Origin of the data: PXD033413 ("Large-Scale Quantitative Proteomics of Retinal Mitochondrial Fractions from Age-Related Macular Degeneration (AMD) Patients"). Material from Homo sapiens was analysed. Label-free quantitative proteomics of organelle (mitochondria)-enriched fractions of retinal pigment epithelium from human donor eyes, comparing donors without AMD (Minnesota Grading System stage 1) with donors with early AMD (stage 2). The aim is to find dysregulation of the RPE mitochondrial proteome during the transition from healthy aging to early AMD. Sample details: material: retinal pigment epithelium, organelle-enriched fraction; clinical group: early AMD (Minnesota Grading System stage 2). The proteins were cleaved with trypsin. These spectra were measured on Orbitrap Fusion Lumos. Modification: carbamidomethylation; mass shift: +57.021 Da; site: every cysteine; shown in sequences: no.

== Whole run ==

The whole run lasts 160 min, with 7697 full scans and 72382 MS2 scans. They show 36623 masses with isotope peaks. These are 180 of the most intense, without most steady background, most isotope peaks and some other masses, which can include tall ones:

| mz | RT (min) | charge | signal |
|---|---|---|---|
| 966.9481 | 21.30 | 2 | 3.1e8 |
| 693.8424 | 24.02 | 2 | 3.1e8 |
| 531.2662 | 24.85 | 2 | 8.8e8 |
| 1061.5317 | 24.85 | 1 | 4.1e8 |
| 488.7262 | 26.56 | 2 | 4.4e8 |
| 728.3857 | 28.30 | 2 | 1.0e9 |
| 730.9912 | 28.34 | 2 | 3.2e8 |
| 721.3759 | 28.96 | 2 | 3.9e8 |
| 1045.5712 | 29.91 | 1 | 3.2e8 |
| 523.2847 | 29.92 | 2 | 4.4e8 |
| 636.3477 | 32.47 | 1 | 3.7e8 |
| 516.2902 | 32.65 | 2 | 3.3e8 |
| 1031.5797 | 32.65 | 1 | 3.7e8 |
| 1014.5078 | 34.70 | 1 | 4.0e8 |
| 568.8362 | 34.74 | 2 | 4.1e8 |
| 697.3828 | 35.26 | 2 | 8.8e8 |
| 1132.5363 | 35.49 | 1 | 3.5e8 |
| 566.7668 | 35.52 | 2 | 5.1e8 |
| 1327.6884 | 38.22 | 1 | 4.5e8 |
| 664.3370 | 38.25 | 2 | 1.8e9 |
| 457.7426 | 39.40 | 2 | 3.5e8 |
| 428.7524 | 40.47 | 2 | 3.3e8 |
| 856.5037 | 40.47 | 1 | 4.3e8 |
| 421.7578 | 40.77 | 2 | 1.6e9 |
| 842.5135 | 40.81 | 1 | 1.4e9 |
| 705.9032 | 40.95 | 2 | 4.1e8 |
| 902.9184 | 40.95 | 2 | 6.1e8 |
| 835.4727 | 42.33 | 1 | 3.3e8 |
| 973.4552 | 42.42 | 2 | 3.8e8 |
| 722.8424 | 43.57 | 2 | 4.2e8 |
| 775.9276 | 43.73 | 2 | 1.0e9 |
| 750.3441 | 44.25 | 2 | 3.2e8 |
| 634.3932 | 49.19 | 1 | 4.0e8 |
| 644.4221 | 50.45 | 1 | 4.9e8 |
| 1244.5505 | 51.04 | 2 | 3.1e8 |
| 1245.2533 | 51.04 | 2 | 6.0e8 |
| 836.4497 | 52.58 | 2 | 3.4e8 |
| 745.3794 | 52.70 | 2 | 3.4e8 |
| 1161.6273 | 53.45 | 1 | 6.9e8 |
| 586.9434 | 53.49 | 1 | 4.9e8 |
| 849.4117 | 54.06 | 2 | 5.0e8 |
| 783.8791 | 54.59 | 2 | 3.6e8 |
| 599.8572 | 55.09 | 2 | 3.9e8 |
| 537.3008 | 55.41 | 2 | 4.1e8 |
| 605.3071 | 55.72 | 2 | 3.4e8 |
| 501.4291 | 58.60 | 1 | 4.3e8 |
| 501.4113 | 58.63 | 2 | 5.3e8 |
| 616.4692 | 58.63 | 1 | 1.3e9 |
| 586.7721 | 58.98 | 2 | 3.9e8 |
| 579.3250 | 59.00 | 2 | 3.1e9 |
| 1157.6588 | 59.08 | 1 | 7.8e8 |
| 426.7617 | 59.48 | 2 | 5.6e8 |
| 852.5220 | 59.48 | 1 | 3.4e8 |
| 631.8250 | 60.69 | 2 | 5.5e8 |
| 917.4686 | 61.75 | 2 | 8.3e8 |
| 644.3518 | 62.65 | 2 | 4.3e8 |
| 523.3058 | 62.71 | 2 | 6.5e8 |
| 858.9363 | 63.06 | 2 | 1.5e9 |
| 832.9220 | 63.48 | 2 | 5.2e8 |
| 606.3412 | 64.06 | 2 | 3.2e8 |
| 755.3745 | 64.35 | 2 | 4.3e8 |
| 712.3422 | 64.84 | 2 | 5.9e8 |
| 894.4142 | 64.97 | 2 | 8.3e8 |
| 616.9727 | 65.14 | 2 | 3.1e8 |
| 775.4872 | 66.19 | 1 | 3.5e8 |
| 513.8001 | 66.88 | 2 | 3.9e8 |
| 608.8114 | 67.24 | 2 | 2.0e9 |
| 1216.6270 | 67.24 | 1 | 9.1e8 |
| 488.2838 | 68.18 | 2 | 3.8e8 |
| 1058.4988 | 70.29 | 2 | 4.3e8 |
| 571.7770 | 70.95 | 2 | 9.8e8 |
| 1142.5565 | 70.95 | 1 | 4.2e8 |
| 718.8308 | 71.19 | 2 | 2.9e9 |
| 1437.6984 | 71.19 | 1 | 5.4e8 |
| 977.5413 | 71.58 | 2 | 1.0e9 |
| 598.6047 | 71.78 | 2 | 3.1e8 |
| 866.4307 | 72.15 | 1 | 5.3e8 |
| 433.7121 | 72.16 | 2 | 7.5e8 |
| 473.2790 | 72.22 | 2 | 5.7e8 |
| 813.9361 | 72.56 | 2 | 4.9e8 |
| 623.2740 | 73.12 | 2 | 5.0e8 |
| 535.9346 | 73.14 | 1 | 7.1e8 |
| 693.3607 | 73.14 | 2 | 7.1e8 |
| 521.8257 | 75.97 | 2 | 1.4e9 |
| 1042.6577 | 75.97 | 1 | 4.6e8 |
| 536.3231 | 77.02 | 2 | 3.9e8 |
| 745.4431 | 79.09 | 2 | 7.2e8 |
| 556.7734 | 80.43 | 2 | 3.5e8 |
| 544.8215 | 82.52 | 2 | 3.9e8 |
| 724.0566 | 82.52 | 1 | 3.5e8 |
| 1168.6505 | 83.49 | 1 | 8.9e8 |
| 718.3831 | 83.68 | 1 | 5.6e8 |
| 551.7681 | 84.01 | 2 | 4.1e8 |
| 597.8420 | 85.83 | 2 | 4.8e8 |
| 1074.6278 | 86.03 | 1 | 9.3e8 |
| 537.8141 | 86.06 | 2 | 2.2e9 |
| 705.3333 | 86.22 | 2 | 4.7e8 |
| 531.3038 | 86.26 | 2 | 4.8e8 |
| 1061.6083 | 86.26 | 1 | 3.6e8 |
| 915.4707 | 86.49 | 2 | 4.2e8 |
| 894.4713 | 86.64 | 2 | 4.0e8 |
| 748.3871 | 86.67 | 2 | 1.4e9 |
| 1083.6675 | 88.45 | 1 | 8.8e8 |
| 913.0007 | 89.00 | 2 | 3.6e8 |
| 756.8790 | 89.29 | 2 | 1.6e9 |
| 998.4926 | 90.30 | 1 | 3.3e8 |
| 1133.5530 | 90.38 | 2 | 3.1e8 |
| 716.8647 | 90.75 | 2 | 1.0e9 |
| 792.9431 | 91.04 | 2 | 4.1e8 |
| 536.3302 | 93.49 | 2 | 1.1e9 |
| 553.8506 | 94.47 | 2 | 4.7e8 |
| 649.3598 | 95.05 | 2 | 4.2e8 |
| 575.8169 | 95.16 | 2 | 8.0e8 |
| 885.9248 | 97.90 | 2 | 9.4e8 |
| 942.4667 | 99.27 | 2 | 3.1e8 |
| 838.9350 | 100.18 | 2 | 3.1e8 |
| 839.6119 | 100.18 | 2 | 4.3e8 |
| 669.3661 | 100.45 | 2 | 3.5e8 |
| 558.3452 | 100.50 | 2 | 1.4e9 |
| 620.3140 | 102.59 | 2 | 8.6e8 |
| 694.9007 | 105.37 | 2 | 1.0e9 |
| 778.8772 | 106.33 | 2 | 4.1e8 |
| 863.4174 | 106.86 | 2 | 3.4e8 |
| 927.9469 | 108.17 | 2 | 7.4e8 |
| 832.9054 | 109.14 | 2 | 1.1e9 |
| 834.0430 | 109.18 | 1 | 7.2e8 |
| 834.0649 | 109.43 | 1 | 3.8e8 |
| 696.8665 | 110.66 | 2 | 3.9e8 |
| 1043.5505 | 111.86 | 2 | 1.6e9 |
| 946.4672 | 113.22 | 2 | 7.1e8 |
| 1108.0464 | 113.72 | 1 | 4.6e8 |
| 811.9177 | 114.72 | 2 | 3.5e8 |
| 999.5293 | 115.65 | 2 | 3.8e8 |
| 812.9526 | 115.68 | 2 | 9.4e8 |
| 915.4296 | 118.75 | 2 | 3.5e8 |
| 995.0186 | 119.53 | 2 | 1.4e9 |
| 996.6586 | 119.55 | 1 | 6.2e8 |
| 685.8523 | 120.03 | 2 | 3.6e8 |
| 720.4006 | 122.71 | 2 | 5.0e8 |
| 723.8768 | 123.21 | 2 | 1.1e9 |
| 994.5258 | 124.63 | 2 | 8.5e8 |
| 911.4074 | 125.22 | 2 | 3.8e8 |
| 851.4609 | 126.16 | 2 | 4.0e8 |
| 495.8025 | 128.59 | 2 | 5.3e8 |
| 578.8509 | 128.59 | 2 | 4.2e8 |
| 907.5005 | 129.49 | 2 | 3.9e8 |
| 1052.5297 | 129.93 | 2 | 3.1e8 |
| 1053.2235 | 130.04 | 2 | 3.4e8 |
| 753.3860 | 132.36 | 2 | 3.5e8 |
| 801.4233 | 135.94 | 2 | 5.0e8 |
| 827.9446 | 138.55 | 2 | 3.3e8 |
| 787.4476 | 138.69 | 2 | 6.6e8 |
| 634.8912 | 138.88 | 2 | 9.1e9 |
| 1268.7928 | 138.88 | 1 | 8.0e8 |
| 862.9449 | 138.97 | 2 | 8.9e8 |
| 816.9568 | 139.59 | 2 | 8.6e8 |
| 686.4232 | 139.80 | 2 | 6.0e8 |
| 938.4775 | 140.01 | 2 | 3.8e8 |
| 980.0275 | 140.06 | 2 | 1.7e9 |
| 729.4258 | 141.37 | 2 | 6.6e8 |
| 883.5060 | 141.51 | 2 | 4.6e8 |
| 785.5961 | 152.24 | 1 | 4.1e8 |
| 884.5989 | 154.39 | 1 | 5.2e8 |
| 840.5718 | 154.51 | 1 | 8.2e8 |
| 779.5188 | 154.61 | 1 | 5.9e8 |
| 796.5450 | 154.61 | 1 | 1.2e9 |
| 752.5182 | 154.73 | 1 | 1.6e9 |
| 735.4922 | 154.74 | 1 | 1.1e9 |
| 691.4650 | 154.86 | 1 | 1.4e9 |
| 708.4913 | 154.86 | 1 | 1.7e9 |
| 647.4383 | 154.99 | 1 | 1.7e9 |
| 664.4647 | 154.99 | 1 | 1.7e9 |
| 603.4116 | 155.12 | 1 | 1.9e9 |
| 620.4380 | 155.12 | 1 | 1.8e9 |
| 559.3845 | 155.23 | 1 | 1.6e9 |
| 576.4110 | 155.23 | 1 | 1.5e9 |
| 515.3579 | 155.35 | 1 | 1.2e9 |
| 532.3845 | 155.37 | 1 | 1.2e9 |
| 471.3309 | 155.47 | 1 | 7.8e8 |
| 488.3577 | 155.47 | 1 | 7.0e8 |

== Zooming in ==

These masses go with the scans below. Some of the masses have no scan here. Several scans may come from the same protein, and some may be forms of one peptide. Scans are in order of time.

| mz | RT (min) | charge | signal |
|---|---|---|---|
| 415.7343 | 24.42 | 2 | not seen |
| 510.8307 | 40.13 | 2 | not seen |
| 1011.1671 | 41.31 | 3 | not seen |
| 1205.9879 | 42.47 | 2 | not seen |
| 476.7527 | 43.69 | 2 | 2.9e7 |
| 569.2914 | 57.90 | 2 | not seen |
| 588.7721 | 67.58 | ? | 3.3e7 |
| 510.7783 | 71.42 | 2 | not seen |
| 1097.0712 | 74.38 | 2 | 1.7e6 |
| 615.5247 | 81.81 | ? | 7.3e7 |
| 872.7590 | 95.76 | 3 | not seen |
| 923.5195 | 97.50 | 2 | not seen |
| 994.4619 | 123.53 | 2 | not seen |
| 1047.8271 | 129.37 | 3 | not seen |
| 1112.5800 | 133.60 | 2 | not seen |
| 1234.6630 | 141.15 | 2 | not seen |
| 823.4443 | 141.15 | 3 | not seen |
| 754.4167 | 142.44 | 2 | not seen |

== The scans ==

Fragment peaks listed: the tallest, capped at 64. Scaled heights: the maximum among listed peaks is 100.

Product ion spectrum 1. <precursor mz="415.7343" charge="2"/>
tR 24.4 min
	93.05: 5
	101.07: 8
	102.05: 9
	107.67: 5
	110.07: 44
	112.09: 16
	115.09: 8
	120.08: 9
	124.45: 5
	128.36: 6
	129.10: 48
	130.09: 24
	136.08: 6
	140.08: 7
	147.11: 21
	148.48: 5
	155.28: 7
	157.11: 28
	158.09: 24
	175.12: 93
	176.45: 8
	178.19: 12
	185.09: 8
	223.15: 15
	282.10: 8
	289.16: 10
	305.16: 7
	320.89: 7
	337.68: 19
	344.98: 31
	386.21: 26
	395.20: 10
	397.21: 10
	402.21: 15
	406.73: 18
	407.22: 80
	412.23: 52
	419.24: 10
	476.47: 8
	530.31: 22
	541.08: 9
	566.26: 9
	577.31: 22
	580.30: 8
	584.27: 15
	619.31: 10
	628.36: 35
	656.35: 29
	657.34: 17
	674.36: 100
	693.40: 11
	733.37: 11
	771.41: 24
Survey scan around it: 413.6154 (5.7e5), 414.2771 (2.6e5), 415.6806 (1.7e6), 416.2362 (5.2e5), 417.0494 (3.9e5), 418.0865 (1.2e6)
Assigned peaks: 674.36 y6+ | 175.12 y1+ | 407.22 precursor-NH3++ | 412.23 b4+ | 628.36 a6+ | 656.35 b6+ | 157.11 y1-H2O+ | 158.09 y1-NH3+ | 577.31 y5+ | 337.68 y6++ | 406.73 precursor-H2O++ | 657.34 y6-NH3+ | 112.09 Imm-R-NH3 | 402.21 y3-NH3+ | 395.20 b4-NH3+ | 289.16 y5++ | 419.24 y3+ | 120.08 Imm-F | 185.09 int(PS)
Likeliest peptide: RPSAPFR - very likely
Source protein: G-protein coupled receptor family C group 5 member B (GPRC5B, Q9NZH0)

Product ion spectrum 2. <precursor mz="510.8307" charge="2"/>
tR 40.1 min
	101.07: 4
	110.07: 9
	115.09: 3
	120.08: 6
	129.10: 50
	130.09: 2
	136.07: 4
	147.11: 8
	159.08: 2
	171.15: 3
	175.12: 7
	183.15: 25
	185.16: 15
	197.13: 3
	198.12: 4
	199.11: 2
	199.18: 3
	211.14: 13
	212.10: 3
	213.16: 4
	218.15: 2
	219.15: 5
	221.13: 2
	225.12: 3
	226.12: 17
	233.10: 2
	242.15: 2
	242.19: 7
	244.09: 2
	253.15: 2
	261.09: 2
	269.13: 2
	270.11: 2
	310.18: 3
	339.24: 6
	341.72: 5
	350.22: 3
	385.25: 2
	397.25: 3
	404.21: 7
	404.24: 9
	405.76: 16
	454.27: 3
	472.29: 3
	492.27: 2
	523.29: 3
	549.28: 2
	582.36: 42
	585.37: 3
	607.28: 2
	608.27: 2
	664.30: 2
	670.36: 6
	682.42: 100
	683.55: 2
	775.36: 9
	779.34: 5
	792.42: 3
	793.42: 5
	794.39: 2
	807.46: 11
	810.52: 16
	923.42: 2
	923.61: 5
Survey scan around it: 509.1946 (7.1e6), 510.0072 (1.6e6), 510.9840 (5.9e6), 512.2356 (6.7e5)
Assigned peaks: 682.42 y6+ | 183.15 a2+ | 810.52 y7+ | 405.76 y7++ | 211.14 b2+ | 175.12 y1+ | 242.19 int(LK) | 339.24 b3+ | 341.72 y6++ | 923.61 y8+ | 472.29 y4+ | 585.37 y5+ | 397.25 y7-NH3++ | 385.25 y3+
Likeliest peptide: PLKPLSPLR - near certain
Source protein: 6-phosphofructo-2-kinase/fructose-2,6-bisphosphatase 2 (PFKFB2, O60825)

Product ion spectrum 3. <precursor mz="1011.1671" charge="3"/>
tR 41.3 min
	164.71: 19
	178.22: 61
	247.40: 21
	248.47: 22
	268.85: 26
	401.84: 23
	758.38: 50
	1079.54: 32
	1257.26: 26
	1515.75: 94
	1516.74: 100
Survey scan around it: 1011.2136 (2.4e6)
Assigned peaks: none
Likeliest peptide: unassigned

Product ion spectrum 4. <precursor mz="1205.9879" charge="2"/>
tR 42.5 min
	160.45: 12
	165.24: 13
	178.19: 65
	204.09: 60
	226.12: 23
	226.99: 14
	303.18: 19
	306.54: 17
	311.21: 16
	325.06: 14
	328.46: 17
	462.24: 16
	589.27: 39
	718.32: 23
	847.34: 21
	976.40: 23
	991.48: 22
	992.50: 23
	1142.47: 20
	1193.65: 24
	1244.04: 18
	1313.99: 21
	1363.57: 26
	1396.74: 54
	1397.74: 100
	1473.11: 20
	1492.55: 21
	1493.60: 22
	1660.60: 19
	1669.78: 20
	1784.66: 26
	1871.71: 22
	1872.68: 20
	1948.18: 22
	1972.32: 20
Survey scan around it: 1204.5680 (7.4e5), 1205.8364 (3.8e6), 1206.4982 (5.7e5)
Assigned peaks: 589.27 y7+ | 1784.66 y16+ | 976.40 y10+ | 226.12 b3+ | 718.32 y8+ | 1871.71 y17+ | 847.34 y9+ | 1492.55 y14+
Likeliest peptide: AGPLGGSSYEEEEEEEEGGGGGER - very likely
Source protein: Nectin-1 (NECTIN1, Q15223)

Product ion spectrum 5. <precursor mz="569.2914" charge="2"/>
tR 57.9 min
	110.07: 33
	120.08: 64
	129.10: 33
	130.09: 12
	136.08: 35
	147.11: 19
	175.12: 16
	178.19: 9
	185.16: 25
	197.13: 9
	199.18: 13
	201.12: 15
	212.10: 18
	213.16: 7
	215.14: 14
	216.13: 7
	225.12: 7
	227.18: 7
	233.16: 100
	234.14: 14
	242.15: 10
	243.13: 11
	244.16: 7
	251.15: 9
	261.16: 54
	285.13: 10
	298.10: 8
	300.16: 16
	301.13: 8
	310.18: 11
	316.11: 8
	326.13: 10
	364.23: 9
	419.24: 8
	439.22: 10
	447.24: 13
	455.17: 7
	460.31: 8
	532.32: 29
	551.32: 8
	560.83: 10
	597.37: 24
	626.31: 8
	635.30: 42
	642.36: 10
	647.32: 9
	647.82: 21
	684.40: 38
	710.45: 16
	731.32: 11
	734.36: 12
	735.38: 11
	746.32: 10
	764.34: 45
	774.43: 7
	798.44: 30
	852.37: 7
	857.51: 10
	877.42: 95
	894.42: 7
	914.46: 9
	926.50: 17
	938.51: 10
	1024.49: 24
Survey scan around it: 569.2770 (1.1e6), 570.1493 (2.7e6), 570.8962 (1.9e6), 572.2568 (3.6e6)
Assigned peaks: 233.16 a2+ | 877.42 y7+ | 120.08 Imm-F | 261.16 b2+ | 764.34 y6+ | 635.30 y5+ | 136.08 Imm-Y | 129.10 y1-H2O+ | 110.07 Imm-H | 1024.49 y8+ | 147.11 y1+ | 300.16 int(LEG) | 215.14 int(LE-CO) | 447.24 y3+ | 130.09 y1-NH3+ | 310.18 y2+ | 243.13 int(LE) | 326.13 int(GMH) | 439.22 y7++ | 746.32 y6-H2O+ | 301.13 int(HY) | 225.12 int(LE-H2O) | 455.17 int(EGMH)
Likeliest peptide: LFLEGMHYK - near certain
Source protein: Rab5 GDP/GTP exchange factor (RABGEF1, Q9UJ41)

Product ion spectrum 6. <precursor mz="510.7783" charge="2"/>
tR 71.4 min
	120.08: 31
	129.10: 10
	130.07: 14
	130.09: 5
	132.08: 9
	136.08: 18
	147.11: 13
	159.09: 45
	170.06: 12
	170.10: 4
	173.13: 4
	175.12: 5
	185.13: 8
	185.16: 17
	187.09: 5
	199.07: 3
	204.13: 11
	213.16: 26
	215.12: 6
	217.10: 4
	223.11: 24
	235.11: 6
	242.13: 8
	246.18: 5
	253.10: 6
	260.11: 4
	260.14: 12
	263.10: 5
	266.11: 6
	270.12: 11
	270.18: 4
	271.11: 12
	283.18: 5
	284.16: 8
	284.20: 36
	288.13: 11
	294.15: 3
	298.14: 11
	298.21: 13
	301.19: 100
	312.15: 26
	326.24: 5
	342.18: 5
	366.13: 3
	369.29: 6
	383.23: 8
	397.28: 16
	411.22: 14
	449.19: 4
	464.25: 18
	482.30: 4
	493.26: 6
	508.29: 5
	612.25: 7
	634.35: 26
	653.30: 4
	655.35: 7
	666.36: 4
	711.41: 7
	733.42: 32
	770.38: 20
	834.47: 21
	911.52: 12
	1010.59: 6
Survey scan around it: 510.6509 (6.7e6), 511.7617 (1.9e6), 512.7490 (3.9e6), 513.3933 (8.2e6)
Assigned peaks: 301.19 y3+ | 159.09 Imm-W | 733.42 y7+ | 634.35 y6+ | 834.47 y8+ | 136.08 Imm-Y | 464.25 y4+ | 147.11 y1+ | 260.14 a2+ | 204.13 y2+ | 270.12 b2-H2O+ | 288.13 b2+ | 129.10 y1-H2O+ | 284.16 y3-NH3+ | 130.09 y1-NH3+ | 283.18 y3-H2O+ | 270.18 int(VGL)
Likeliest peptide: WTVGLYPGK - near certain
Source protein: Protein O-linked-mannose beta-1,4-N-acetylglucosaminyltransferase 2 (POMGNT2, Q8NAT1)

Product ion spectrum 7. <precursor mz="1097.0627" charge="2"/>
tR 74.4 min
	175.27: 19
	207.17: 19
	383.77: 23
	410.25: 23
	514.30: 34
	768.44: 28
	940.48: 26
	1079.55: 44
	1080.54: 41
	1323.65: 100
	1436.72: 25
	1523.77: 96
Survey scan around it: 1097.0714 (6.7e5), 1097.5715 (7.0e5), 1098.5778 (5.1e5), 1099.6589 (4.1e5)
Assigned peaks: 1323.65 y12+ | 1523.77 y14+ | 514.30 y4+ | 1436.72 y13+
Likeliest peptide: NISNQLSIGTDISAQHPELR - toss-up
Source protein: Secernin-2 (SCRN2, Q96FV2), if the peptide is right

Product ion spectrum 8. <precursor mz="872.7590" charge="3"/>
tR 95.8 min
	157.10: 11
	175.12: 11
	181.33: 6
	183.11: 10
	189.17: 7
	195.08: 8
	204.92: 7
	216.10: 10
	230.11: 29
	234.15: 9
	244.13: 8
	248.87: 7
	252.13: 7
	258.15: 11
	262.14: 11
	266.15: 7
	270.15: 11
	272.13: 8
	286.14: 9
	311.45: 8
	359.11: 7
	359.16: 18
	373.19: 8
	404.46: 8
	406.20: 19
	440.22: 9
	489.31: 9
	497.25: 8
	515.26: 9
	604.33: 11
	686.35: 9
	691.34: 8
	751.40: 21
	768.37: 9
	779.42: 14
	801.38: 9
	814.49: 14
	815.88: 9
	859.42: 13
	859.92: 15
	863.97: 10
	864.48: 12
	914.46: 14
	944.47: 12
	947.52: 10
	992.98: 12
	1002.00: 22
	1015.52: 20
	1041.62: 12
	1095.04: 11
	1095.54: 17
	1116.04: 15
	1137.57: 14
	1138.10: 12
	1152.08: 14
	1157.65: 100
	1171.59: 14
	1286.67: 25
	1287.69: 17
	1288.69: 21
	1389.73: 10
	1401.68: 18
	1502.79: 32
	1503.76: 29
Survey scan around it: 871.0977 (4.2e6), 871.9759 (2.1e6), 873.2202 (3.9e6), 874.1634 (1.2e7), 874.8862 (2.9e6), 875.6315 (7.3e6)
Assigned peaks: 1286.67 y11+ | 1002.00 y18++ | 751.40 y6+ | 1015.52 y8+ | 359.16 int(TQE) | 1401.68 y12+ | 859.92 y15++ isotope | 1116.04 y20++ | 914.46 y7+ | 859.42 y15++ | 944.47 y17++ | 992.98 y18-H2O++ | 157.10 b2+ | 262.14 y2+ | 604.33 y5+ | 258.15 b3+ | 286.14 int(DGL) | 768.37 b8-H2O+ | 489.31 y4+ | 272.13 int(VDG) | 244.13 y2-H2O+ | 497.25 b5-H2O+
Likeliest peptide: GVTQEVDGLSQTDGTLTYFDKVDK - near certain
Source protein: Phospholipid-transporting ATPase IG (ATP11C, Q8NB49)

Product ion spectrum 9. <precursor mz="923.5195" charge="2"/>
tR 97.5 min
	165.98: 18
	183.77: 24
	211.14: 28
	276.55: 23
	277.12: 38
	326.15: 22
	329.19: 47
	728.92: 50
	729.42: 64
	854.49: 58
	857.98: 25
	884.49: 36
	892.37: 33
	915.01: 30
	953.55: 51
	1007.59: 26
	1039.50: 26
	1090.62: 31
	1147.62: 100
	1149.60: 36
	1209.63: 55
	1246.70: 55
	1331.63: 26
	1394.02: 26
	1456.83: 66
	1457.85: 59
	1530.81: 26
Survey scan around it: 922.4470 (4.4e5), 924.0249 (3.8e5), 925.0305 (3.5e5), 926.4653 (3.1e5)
Assigned peaks: 1147.62 y11+ | 1456.83 y14+ | 729.42 y14++ isotope | 854.49 y8+ | 1246.70 y12+ | 953.55 y9+ | 728.92 y14++ | 329.19 y3+ | 277.12 b2+ | 1090.62 y10+ | 915.01 precursor-NH3++ | 211.14 int(LP)
Likeliest peptide: EFLPIVGHVQVAQVPGR - near certain
Source protein: Putative hydroxypyruvate isomerase (HYI, Q5T013)

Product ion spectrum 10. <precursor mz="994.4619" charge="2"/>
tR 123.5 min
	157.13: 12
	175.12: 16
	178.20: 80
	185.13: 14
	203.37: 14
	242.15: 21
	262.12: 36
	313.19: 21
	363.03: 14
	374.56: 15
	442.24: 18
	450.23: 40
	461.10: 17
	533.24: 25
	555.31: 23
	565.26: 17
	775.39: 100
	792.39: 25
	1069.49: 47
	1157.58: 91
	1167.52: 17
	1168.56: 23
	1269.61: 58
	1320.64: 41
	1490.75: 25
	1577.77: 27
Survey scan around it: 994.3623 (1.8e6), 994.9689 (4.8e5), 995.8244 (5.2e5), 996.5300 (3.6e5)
Assigned peaks: 1269.61 y10+ | 1069.49 y8+ | 262.12 b2+ | 792.39 y6+ | 533.24 b5+ | 1168.56 y9+ | 175.12 y1+
Likeliest peptide: FNVDGWTVYNPVEEYR - very likely
Source protein: Myotubularin (MTM1, Q13496)
Likely co-fragmented peptide: AIAELGIYPAVDPLDSTSR/2 at m/z 994.52, with 185.13 b2+ | 450.23 y4+ | 555.31 b6+ | 565.26 y5+ | 775.39 y7+ | 1157.58 y11+ | 1320.64 y12+ | 1490.75 y14+

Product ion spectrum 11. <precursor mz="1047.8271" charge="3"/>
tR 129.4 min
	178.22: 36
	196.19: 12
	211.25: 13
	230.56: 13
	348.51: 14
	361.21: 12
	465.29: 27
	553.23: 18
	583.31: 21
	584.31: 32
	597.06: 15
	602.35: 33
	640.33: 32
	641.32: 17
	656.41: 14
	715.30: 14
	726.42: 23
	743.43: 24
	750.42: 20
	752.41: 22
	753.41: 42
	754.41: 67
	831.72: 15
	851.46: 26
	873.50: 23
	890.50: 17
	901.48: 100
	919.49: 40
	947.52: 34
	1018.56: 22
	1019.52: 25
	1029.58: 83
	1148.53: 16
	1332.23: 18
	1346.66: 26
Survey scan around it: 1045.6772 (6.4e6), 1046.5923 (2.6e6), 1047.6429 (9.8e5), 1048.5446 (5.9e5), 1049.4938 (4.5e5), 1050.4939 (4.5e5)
Assigned peaks: 947.52 y9+ | 743.43 y7+ | 1018.56 y10+ | 890.50 y8+ | 1148.53 b12+ | 361.21 y3+
Likeliest peptide: NAPPGGDEPLAETESESEAELAGFSPVVDVK - toss-up
Source protein: Reticulophagy regulator 2 (RETREG2, Q8NC44), if the peptide is right

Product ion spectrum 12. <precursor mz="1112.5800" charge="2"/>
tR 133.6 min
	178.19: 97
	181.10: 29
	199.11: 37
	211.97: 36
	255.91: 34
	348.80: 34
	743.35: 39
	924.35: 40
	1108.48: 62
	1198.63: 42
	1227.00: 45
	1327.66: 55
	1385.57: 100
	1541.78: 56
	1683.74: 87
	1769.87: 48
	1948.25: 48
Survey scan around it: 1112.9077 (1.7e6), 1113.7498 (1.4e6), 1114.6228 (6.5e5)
Assigned peaks: 1541.78 y16+ | 1327.66 y14+ | 1769.87 y18+ | 1198.63 y13+
Likeliest peptide: VGQAVLDTLEGALQASDAAAPAR - toss-up
Source protein: Tubulin polyglutamylase complex subunit 1 (TPGS1, Q6ZTW0), if the peptide is right

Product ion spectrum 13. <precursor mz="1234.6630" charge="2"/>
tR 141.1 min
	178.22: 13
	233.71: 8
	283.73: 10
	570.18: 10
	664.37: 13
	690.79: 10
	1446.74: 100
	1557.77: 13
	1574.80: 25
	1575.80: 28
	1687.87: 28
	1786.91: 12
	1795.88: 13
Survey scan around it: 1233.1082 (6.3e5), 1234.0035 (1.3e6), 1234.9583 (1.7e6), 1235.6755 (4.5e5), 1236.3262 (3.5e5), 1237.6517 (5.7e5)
Assigned peaks: 1446.74 y14+ | 1575.80 y15+ isotope | 1687.87 y16+ | 1574.80 y15+ | 664.37 b7-H2O+ | 1557.77 y15-NH3+
Likeliest peptide: VSEGPVLVLQPASGLSFPAMEALR - toss-up
Source protein: Sodium-independent sulfate anion transporter (SLC26A11, Q86WA9), if the peptide is right

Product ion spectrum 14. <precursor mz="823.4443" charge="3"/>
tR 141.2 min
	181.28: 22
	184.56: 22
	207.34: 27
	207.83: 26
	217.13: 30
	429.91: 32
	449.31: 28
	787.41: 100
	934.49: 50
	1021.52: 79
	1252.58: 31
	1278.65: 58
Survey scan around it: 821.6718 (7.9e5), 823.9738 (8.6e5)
Assigned peaks: 787.41 y7+ | 1021.52 y9+ | 1278.65 y12+ | 934.49 y8+
Likeliest peptide: VSEGPVLVLQPASGLSFPAMEALR - toss-up
Source protein: Sodium-independent sulfate anion transporter (SLC26A11, Q86WA9), if the peptide is right

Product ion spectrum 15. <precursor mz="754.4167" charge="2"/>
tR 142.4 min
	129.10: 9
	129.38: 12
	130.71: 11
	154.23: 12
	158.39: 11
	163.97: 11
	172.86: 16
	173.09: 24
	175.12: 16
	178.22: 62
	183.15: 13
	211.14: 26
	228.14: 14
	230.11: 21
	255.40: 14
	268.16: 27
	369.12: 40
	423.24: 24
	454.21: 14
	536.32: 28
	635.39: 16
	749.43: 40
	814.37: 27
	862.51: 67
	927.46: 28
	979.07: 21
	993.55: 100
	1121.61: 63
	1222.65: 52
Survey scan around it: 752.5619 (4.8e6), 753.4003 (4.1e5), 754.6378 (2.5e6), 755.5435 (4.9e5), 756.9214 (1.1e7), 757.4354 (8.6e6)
Assigned peaks: 993.55 y8+ | 862.51 y7+ | 1121.61 y9+ | 1222.65 y10+ | 749.43 y6+ | 536.32 y4+ | 268.16 b3-H2O+ | 173.09 b2+ | 423.24 y3+ | 230.11 int(TQ) | 175.12 y1+ | 635.39 y5+ | 228.14 int(LN)
Likeliest peptide: ATLTQMLNVIFTR - near certain
Source protein: Brefeldin A-inhibited guanine nucleotide-exchange protein 2 (ARFGEF2, Q9Y6D5)

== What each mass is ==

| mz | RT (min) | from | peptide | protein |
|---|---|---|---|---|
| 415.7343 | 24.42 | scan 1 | RPSAPFR | GPRC5B |
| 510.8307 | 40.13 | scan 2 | PLKPLSPLR | PFKFB2 |
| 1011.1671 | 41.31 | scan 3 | unassigned | - |
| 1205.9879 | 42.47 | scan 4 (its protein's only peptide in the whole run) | AGPLGGSSYEEEEEEEEGGGGGER | NECTIN1 (rests on one peptide) |
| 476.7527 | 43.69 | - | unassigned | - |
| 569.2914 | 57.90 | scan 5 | LFLEGMHYK | RABGEF1 |
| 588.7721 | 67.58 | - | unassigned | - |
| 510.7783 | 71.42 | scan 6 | WTVGLYPGK | POMGNT2 |
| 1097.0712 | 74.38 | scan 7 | NISNQLSIGTDISAQHPELR (uncertain) | SCRN2, if the peptide is right |
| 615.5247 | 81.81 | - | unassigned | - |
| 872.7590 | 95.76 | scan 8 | GVTQEVDGLSQTDGTLTYFDKVDK | ATP11C |
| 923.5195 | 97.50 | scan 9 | EFLPIVGHVQVAQVPGR | HYI |
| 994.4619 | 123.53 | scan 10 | FNVDGWTVYNPVEEYR | MTM1 |
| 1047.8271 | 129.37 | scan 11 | NAPPGGDEPLAETESESEAELAGFSPVVDVK (uncertain) | RETREG2, if the peptide is right |
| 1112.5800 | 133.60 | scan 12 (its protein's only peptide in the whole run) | VGQAVLDTLEGALQASDAAAPAR (uncertain) | TPGS1, if the peptide is right (rests on one peptide) |
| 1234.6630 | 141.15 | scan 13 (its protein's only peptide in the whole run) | VSEGPVLVLQPASGLSFPAMEALR (uncertain) | SLC26A11, if the peptide is right (rests on one peptide) |
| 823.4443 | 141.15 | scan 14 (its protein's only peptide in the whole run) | VSEGPVLVLQPASGLSFPAMEALR (uncertain) | SLC26A11, if the peptide is right (rests on one peptide) |
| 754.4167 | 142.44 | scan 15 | ATLTQMLNVIFTR | ARFGEF2 |